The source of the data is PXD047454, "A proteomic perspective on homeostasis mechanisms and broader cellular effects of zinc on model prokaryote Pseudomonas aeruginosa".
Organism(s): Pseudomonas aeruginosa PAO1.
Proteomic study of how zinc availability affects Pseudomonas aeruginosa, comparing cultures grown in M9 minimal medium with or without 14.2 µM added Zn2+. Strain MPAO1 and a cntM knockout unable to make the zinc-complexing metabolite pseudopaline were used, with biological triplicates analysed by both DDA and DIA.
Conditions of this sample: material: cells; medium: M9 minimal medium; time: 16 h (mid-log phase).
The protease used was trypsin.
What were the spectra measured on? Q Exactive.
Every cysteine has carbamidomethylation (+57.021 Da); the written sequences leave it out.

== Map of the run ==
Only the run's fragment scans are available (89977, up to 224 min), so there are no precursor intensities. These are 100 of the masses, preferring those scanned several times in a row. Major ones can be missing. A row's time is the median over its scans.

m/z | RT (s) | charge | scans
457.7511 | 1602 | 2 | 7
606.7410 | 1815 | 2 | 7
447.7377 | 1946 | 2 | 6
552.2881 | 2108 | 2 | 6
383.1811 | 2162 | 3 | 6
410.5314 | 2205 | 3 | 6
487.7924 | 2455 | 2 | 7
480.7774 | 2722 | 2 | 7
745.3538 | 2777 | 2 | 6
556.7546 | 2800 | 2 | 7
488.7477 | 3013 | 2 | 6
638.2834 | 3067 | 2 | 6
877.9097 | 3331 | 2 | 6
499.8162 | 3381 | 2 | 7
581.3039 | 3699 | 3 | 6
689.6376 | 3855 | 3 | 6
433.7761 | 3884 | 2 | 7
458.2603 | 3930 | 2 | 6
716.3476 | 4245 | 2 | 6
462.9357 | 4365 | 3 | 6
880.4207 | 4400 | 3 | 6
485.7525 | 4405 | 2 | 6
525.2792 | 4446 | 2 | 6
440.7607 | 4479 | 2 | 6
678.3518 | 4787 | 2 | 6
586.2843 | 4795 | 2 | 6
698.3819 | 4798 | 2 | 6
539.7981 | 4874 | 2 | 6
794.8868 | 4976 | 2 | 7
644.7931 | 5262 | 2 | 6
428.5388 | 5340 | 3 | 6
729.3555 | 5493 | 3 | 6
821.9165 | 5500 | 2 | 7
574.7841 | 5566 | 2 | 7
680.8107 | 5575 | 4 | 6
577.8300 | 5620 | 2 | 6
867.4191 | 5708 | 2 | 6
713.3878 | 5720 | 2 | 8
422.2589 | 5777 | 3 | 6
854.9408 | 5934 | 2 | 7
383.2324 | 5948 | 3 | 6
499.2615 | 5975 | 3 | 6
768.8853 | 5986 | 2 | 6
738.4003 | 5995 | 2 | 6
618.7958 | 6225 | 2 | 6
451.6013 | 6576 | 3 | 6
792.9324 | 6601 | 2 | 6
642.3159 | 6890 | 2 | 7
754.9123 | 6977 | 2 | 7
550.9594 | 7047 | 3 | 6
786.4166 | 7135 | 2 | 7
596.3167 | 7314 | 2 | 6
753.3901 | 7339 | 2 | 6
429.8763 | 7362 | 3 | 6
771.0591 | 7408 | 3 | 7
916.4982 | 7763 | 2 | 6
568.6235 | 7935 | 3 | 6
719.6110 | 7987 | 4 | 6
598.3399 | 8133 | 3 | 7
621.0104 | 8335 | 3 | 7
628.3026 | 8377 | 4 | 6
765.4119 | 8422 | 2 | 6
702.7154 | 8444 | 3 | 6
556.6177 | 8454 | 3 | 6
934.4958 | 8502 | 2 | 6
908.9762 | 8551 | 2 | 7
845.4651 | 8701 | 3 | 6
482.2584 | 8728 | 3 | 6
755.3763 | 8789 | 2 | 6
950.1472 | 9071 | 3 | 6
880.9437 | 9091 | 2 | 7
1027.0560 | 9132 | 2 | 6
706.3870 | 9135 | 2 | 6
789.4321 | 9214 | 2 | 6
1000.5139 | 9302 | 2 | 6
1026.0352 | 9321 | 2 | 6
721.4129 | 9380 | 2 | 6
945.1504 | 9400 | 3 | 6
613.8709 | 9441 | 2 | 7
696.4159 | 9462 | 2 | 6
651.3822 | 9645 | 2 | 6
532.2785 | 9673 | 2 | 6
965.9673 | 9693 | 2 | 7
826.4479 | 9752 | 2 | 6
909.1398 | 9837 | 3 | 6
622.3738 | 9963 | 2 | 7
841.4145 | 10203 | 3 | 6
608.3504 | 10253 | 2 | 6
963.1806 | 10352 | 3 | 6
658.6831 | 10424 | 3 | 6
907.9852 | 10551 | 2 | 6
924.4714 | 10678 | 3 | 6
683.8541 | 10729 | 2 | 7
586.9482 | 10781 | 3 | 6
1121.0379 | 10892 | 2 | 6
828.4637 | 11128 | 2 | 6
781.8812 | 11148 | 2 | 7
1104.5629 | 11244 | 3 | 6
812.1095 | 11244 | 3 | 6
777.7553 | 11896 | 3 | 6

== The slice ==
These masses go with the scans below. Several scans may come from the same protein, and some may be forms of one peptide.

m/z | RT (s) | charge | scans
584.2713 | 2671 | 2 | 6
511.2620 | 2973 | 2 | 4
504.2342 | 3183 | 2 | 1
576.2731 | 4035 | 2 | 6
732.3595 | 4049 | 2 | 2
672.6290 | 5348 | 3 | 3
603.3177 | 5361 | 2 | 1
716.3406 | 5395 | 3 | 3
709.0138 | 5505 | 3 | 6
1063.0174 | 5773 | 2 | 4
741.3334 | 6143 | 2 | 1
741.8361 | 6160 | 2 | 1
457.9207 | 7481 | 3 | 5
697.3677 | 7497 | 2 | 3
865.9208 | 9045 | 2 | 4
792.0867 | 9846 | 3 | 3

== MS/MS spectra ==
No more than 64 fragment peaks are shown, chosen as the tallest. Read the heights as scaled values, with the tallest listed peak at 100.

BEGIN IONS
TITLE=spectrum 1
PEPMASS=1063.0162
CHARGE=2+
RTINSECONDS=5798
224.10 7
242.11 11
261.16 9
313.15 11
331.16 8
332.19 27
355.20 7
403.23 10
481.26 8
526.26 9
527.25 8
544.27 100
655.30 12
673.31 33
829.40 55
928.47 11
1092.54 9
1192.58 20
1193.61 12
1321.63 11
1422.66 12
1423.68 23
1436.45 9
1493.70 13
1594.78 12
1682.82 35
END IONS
Best match: IGTTASTATETYVGVEPDANK (confident)
Protein: Type IV major pilin protein PilA (pilA, P04739)
Explained peaks:
261.16  y2
332.19  y3
544.27  y5
673.31  y6
829.40  y8
928.47  y9
1192.58  y11
1321.63  y12
1422.66  y13
1493.70  y14
1594.78  y15
526.26  y5-H2O
527.25  y5-NH3
655.30  y6-H2O
355.20  b4-H2O
331.16  int GTTA

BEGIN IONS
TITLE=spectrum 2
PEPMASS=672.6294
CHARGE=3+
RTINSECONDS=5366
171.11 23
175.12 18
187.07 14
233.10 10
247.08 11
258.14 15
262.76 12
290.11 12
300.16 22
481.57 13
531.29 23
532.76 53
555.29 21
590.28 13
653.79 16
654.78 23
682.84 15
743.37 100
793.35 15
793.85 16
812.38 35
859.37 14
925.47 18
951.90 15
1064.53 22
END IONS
Best match: IGEMDSGFDPSHPDTPASR (confident)
Protein: Probable serine protease (PA3535, Q9HY75)
Explained peaks:
175.12  y1
531.29  y5
743.37  y7
532.76  y10²⁺
590.28  y11²⁺
793.35  y15²⁺
951.90  y18²⁺
171.11  b2
300.16  b3
187.07  int GE
247.08  int MD
793.85  y15²⁺ 13C

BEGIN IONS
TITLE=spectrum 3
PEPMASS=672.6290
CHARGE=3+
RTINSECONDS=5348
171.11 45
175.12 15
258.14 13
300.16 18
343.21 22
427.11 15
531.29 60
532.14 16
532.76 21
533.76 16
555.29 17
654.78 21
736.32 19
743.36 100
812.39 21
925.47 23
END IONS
Same precursor as scan 2 and at about the same time. Recurring here: that scan's b2, b3, y1, y5 and y10²⁺.
Best match: IGEMDSGFDPSHPDTPASR (probable)
Protein: Probable serine protease (PA3535, Q9HY75)
Explained peaks:
175.12  y1
531.29  y5
532.76  y10²⁺
171.11  b2
300.16  b3

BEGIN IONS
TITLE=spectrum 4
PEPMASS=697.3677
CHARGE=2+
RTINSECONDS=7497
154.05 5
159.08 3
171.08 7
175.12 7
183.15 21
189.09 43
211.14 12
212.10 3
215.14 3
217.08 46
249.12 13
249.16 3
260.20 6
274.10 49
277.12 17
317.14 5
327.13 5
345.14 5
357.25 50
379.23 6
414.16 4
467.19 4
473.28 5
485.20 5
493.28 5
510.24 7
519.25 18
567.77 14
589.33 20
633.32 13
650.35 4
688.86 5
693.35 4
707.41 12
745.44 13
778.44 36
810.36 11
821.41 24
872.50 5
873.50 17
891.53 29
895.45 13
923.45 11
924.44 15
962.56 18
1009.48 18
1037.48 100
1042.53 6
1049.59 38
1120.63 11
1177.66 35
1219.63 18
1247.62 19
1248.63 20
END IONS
Best match: no peptide assigned

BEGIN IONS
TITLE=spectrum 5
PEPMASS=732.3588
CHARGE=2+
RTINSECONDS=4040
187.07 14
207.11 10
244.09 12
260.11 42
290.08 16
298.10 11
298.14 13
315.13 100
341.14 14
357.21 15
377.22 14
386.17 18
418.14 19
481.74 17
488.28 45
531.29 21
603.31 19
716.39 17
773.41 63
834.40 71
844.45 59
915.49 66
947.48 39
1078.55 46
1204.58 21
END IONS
Best match: ADQAYAAGIDGQGVK (confident)
Protein: Probable serine protease (PA3535, Q9HY75)
Explained peaks:
488.28  y5
603.31  y6
716.39  y7
773.41  y8
844.45  y9
915.49  y10
1078.55  y11
187.07  b2
315.13  b3
386.17  b4
298.10  b3-NH3
244.09  int DQ
Probably co-isolated: VCEQLTSDAGEVR (2+, m/z 732.34): b2 260.11, y5 531.29, y8 834.40, y9 947.48, y11 1204.58

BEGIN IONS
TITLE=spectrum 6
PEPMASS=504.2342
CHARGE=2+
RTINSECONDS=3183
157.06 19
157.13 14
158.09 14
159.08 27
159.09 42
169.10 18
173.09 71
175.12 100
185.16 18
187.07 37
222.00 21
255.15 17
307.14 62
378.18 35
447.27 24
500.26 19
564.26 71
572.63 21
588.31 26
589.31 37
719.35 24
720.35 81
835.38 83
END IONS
Best match: TADGVWACK (confident)
Protein: Type IV major pilin protein PilA (pilA, P04739)
Explained peaks:
307.14  y2
378.18  y3
564.26  y4
720.35  y6
835.38  y7
173.09  b2
159.08  int AD-CO
187.07  int AD
159.09  immonium W

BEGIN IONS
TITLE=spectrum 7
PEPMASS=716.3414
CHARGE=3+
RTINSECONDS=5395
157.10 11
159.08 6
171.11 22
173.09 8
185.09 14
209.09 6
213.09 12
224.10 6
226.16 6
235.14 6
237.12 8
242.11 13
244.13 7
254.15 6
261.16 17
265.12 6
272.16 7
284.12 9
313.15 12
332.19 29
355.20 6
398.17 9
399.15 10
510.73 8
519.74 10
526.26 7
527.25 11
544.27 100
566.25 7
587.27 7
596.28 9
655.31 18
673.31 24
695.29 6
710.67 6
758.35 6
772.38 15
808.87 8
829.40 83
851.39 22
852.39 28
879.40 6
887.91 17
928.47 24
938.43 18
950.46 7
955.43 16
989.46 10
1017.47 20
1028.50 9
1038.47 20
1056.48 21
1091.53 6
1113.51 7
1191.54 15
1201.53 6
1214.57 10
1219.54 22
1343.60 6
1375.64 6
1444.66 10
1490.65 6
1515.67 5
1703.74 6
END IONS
Compared with scan 1, this peptide measures about 21.98 Da heavier. Shared peaks include scan 1's y2, y3, y5, y6, y8 and y9. Moved by the same mass: that scan's y12 to 1343.60, y13 to 1444.66.
Best match: IGTTASTATETYVGVEPDANK with a sodium ion in place of a proton (+21.982 Da) (unlocalised) (probable)
Protein: Type IV major pilin protein PilA (pilA, P04739)
Explained peaks:
261.16  y2
332.19  y3
544.27  y5
673.31  y6
772.38  y7
829.40  y8
928.47  y9
1091.53  y10
1343.60  y12
1444.66  y13
758.35  y14²⁺
808.87  y15²⁺
852.39  y16²⁺
887.91  y17²⁺
938.43  y18²⁺
1017.47  y20²⁺
171.11  b2
272.16  b3
955.43  b10
1056.48  b11
1219.54  b12
1375.64  b14
244.13  y2-NH3
526.26  y5-H2O
527.25  y5-NH3
655.31  y6-H2O
254.15  b3-H2O
355.20  b4-H2O
1038.47  b11-H2O
1201.53  b12-H2O
1191.54  a12
710.67  prec-NH3³⁺
157.10  int VG
159.08  int GT
173.09  int TA
185.09  int PD-CO
213.09  int PD
237.12  int TY-CO
265.12  int TY
284.12  int PDA
398.17  int PDAN

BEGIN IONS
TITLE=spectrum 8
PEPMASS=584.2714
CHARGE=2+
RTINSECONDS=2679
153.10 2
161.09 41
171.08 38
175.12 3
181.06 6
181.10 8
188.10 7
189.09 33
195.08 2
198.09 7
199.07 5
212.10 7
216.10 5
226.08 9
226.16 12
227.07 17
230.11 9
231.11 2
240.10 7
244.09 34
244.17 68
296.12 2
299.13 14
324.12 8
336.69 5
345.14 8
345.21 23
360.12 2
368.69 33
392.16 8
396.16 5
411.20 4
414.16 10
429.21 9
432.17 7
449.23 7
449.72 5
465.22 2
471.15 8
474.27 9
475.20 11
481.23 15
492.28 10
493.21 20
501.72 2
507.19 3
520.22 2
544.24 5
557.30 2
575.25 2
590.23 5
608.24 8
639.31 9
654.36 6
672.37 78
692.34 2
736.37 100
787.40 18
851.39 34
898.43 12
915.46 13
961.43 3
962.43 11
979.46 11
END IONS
Best match: STQDPM[+15.9949]FTPK (confident)
Protein: Type IV major pilin protein PilA (pilA, P04739)
Explained peaks:
244.17  y2
345.21  y3
492.28  y4
639.31  y5
736.37  y6
368.69  y6²⁺
851.39  y7
979.46  y8
189.09  b2
432.17  b4
226.16  y2-H2O
474.27  y4-H2O
672.37  y6-CH4SO
336.69  y6-CH4SO²⁺
787.40  y7-CH4SO
915.46  y8-CH4SO
961.43  y8-H2O
962.43  y8-NH3
481.23  y8-H2O²⁺
171.08  b2-H2O
299.13  b3-H2O
414.16  b4-H2O
161.09  a2
212.10  int TQ-H2O
216.10  int QD-CO
230.11  int TQ
244.09  int QD
345.14  int TQD
360.12  int DPM[+15.9949]
392.16  int PM[+15.9949]F
396.16  int M[+15.9949]FT
493.21  int PM[+15.9949]FT
507.19  int DPM[+15.9949]F

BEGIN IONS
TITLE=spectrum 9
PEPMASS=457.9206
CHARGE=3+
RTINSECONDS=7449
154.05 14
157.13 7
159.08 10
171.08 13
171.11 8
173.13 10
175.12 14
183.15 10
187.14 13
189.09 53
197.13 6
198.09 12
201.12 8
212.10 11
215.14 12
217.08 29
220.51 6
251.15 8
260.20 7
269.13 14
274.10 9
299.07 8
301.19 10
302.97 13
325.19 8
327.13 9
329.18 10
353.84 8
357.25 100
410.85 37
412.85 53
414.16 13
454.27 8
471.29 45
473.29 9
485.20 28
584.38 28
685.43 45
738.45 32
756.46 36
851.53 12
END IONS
Best match: SEGASALATINPLK (confident)
Protein: Type IV major pilin protein PilA (pilA, P04739)
Explained peaks:
260.20  y2
357.25  y3
471.29  y4
584.38  y5
685.43  y6
756.46  y7
217.08  b2
274.10  b3
454.27  y4-NH3
738.45  y7-H2O
851.53  y8-H2O
327.13  b4-H2O
414.16  b5-H2O
485.20  b6-H2O
189.09  a2
159.08  int AS
187.14  int TI-CO
197.13  int TI-H2O
212.10  int NP
215.14  int TI
325.19  int INP
329.18  int TIN

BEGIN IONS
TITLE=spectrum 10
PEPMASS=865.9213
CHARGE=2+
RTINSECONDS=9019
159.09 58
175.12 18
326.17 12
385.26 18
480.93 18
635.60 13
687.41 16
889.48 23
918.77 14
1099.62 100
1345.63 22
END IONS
Best match: DEWSNPISDSALLQR (probable)
Protein: Probable serine protease (PA3535, Q9HY75)
Explained peaks:
175.12  y1
687.41  y6
889.48  y8
1099.62  y10
159.09  immonium W

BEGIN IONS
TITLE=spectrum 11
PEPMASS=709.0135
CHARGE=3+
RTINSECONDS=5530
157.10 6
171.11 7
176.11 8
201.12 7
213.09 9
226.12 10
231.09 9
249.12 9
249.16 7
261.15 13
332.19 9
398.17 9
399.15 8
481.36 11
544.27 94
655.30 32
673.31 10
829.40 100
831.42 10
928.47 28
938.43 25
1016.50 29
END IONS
The same neutral mass as scan 1, in a different charge state, but 4 min earlier. Recurring here: that scan's y2, y3, y5, y6, y8 and y9.
Best match: IGTTASTATETYVGVEPDANK (probable)
Protein: Type IV major pilin protein PilA (pilA, P04739)
Explained peaks:
261.15  y2
332.19  y3
544.27  y5
673.31  y6
829.40  y8
928.47  y9
171.11  b2
655.30  y6-H2O
1016.50  b11-H2O
157.10  int VG
213.09  int PD
231.09  int TE
398.17  int PDAN

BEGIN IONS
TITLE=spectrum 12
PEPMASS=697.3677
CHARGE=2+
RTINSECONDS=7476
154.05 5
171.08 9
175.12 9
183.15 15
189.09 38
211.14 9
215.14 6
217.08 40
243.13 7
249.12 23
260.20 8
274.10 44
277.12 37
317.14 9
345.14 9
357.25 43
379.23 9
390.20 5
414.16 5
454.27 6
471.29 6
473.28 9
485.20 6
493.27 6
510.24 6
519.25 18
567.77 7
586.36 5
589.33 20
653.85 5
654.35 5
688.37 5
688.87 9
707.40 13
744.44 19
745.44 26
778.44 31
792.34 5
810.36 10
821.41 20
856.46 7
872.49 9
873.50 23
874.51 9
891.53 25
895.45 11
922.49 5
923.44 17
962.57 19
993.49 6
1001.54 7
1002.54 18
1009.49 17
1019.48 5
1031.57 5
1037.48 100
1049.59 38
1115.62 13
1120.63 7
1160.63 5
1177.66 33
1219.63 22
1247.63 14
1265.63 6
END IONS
Best match: unidentified

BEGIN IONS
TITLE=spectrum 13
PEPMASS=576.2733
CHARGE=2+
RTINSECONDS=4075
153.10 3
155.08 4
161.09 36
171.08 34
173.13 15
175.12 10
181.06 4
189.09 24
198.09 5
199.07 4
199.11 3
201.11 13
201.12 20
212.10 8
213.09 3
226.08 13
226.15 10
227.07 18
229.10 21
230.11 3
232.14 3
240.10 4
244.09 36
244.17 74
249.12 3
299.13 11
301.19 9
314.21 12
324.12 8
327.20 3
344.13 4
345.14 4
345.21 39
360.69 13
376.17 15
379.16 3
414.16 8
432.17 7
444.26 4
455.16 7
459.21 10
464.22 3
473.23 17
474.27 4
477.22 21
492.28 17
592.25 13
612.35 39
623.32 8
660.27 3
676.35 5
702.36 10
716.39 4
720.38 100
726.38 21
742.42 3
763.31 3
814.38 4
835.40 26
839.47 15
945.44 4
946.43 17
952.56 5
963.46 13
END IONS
Against scan 8, the neutral mass is about 16.00 Da lighter. Recurring here: that scan's b2, b4, y2, y3 and y4. Shifted by that mass, divided by the ion's charge: that scan's y5 to 623.32, y6 to 720.38, y6²⁺ to 360.69, y7 to 835.40, y8 to 963.46.
Best match: STQDPMFTPK (confident)
Protein: Type IV major pilin protein PilA (pilA, P04739)
Explained peaks:
244.17  y2
345.21  y3
492.28  y4
623.32  y5
720.38  y6
360.69  y6²⁺
835.40  y7
963.46  y8
189.09  b2
432.17  b4
660.27  b6
226.15  y2-H2O
327.20  y3-H2O
474.27  y4-H2O
702.36  y6-H2O
946.43  y8-NH3
473.23  y8-H2O²⁺
171.08  b2-H2O
299.13  b3-H2O
414.16  b4-H2O
161.09  a2
199.11  int TP
201.11  int PM-CO
212.10  int TQ-H2O
213.09  int DP
229.10  int PM
230.11  int TQ
244.09  int QD
249.12  int FT
344.13  int DPM
345.14  int TQD
376.17  int PMF
477.22  int PMFT

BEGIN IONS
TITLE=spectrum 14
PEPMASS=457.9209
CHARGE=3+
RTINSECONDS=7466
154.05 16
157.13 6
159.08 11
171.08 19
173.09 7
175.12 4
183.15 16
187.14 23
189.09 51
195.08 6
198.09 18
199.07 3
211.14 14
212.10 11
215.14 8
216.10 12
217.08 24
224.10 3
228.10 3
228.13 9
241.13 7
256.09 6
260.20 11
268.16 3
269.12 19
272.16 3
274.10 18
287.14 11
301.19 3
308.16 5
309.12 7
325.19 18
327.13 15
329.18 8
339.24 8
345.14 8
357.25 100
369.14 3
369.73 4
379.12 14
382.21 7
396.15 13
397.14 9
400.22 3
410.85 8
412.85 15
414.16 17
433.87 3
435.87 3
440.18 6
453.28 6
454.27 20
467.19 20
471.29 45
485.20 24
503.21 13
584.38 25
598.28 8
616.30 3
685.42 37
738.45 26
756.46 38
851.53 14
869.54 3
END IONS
The same precursor as scan 9 and at about the same time. Shared peaks include that scan's b2, b3, y2, y3, y4, y5, y6 and y7.
Best match: SEGASALATINPLK (confident)
Protein: Type IV major pilin protein PilA (pilA, P04739)
Explained peaks:
260.20  y2
357.25  y3
471.29  y4
584.38  y5
685.42  y6
756.46  y7
869.54  y8
217.08  b2
274.10  b3
345.14  b4
503.21  b6
616.30  b7
339.24  y3-H2O
453.28  y4-H2O
454.27  y4-NH3
738.45  y7-H2O
369.73  y7-H2O²⁺
851.53  y8-H2O
199.07  b2-H2O
256.09  b3-H2O
327.13  b4-H2O
414.16  b5-H2O
485.20  b6-H2O
598.28  b7-H2O
189.09  a2
159.08  int AS
173.09  int AT
183.15  int PL-CO
187.14  int TI-CO
198.09  int GAS-H2O
211.14  int PL
212.10  int NP
215.14  int TI
216.10  int GAS
228.13  int IN
272.16  int SAL
287.14  int GASA
325.19  int INP
329.18  int TIN
400.22  int ATIN

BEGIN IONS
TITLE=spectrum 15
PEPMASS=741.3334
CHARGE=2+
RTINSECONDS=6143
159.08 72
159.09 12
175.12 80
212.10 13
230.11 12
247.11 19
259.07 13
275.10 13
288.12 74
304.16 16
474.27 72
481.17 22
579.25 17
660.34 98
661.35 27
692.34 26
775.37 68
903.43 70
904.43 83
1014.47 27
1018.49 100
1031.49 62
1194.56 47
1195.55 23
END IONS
Best match: SAEYQQDWGLER (confident)
Protein: Probable serine protease (PA3535, Q9HY75)
Explained peaks:
175.12  y1
304.16  y2
474.27  y4
660.34  y5
775.37  y6
903.43  y7
1031.49  y8
1194.56  y9
159.08  b2
288.12  b3
1014.47  y8-NH3
159.09  immonium W

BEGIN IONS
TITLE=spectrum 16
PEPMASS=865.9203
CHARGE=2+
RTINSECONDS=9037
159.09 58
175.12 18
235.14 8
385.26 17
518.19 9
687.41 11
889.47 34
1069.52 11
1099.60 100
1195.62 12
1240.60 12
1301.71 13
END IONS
The same precursor as scan 10 and at about the same time. Shared peaks include that scan's y1, y6, y8 and y10.
Best match: DEWSNPISDSALLQR (probable)
Protein: Probable serine protease (PA3535, Q9HY75)
Explained peaks:
175.12  y1
687.41  y6
889.47  y8
1099.60  y10
518.19  b4
1195.62  y11-H2O
159.09  immonium W

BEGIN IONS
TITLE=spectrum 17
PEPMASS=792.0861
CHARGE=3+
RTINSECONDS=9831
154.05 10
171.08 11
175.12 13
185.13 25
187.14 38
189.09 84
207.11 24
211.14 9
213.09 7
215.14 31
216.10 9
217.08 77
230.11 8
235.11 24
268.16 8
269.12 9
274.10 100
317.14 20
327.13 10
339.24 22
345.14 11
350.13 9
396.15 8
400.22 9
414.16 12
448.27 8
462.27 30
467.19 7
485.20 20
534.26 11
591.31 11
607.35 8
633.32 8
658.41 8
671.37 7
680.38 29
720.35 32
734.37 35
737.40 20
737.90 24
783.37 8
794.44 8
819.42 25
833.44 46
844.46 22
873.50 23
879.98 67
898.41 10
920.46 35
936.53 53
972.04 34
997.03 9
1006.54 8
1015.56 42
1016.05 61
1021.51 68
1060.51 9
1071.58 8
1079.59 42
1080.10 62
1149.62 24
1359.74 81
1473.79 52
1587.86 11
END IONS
Relative to scan 14, the neutral mass is about 1002.50 Da heavier. The peaks in common include that scan's b2, b3 and b4. Shifted by that mass: scan 14's y3 to 1359.74 (y12 here), y4 to 1473.79 (y13 here).
Best match: SEGASALATINPLKTTVEESLSR (confident)
Protein: Type IV major pilin protein PilA (pilA, P04739)
Explained peaks:
175.12  y1
462.27  y4
591.31  y5
720.35  y6
819.42  y7
920.46  y8
1021.51  y9
1149.62  y10
1359.74  y12
680.38  y12²⁺
1473.79  y13
737.40  y13²⁺
844.46  y15²⁺
879.98  y16²⁺
936.53  y17²⁺
972.04  y18²⁺
1015.56  y19²⁺
1079.59  y21²⁺
217.08  b2
274.10  b3
345.14  b4
671.37  y12-H2O²⁺
1006.54  y19-H2O²⁺
327.13  b4-H2O
414.16  b5-H2O
485.20  b6-H2O
189.09  a2
317.14  a4
185.13  int AL
187.14  int TI-CO
211.14  int PL
215.14  int TI
216.10  int GAS
230.11  int ASA
339.24  int PLK
400.22  int ATIN
737.90  y13²⁺ 13C
1080.10  y21²⁺ 13C

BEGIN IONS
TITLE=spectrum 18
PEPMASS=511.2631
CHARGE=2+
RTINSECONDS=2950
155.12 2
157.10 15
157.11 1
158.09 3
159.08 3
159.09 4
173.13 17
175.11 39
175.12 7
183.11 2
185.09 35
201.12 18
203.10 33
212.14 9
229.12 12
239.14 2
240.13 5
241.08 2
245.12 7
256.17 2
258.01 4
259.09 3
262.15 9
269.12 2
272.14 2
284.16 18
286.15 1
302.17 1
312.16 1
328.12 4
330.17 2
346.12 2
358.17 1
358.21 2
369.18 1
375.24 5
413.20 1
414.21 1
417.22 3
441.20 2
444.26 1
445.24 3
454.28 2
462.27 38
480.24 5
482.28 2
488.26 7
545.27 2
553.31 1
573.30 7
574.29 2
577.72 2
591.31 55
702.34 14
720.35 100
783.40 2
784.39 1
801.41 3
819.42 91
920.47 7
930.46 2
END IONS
Relative to scan 17, this peptide measures about 1352.72 Da lighter. Shared peaks include scan 17's y1, y4, y5, y6, y7 and y8.
Best match: TTVEESLSR (confident)
Protein: Type IV major pilin protein PilA (pilA, P04739)
Explained peaks:
175.12  y1
262.15  y2
375.24  y3
462.27  y4
591.31  y5
720.35  y6
819.42  y7
920.47  y8
203.10  b2
302.17  b3
157.11  y1-H2O
158.09  y1-NH3
245.12  y2-NH3
358.21  y3-NH3
444.26  y4-H2O
445.24  y4-NH3
573.30  y5-H2O
702.34  y6-H2O
801.41  y7-H2O
185.09  b2-H2O
284.16  b3-H2O
413.20  b4-H2O
175.11  a2
173.13  int TV-CO
183.11  int TV-H2O
201.12  int TV
229.12  int VE
241.08  int EE-H2O
259.09  int EE
312.16  int TVE-H2O
328.12  int EES-H2O
330.17  int TVE
346.12  int EES

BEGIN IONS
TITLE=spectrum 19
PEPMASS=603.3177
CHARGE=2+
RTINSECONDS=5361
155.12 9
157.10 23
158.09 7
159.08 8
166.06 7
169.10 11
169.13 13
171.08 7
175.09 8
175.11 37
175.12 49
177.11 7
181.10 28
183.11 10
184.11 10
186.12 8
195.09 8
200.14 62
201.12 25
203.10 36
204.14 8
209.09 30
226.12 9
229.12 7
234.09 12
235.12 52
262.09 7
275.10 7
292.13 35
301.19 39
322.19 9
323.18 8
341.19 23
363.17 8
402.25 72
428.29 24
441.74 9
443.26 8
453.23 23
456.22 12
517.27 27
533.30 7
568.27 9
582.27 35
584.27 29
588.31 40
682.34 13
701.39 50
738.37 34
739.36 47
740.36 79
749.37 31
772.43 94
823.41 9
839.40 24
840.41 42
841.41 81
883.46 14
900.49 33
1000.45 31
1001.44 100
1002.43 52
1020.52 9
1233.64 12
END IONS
Best match: AAYQALADAGVR (confident)
Protein: Probable serine protease (PA3535, Q9HY75)
Explained peaks:
175.12  y1
402.25  y4
517.27  y5
588.31  y6
701.39  y7
772.43  y8
900.49  y9
158.09  y1-NH3
883.46  y9-NH3
441.74  y9-H2O²⁺
363.17  int AYQ

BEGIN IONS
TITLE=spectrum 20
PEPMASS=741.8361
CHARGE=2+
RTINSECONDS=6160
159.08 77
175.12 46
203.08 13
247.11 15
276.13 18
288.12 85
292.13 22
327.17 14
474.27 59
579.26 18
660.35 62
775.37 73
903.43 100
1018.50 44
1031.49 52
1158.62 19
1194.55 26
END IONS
Best match: SAEYQQDWGLER via the M+1 peak (confident)
Protein: Probable serine protease (PA3535, Q9HY75)
Explained peaks:
175.12  y1
474.27  y4
660.35  y5
775.37  y6
903.43  y7
1031.49  y8
1194.55  y9
159.08  b2
288.12  b3
292.13  int YQ

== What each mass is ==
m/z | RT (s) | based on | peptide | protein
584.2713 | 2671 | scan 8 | STQDPM[+15.9949]FTPK | pilA
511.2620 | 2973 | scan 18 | TTVEESLSR | pilA
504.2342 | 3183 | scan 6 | TADGVWACK | pilA
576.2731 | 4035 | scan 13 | STQDPMFTPK | pilA
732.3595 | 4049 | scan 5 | ADQAYAAGIDGQGVK | Probable serine protease (Q9HY75)
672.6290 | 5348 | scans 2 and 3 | IGEMDSGFDPSHPDTPASR | Probable serine protease (Q9HY75)
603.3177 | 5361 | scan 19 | AAYQALADAGVR | Probable serine protease (Q9HY75)
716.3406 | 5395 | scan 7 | IGTTASTATETYVGVEPDANK plus a sodium ion in place of a proton (+21.982 Da), site not determined | pilA
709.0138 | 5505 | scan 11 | IGTTASTATETYVGVEPDANK | pilA
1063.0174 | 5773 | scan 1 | IGTTASTATETYVGVEPDANK | pilA
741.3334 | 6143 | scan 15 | SAEYQQDWGLER | Probable serine protease (Q9HY75)
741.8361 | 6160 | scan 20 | SAEYQQDWGLER via the M+1 peak | Probable serine protease (Q9HY75)
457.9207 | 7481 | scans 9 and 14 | SEGASALATINPLK | pilA
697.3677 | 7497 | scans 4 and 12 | unknown | -
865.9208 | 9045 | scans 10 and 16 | DEWSNPISDSALLQR | Probable serine protease (Q9HY75)
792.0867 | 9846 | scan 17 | SEGASALATINPLKTTVEESLSR | pilA

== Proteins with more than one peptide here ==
- Scans 1, 6, 7, 8, 9, 11, 13, 14, 17 and 18: 6 peptides of Type IV major pilin protein PilA (pilA, P04739). These scans cover residues 37-59, 68-88 and 127-145 of its 149 residues.
- Scans 2, 3, 5, 10, 15, 16, 19 and 20: 5 peptides of Probable serine protease (PA3535, Q9HY75). These scans cover residues 46-57, 60-93, 172-183 and 387-401 of its 995 residues.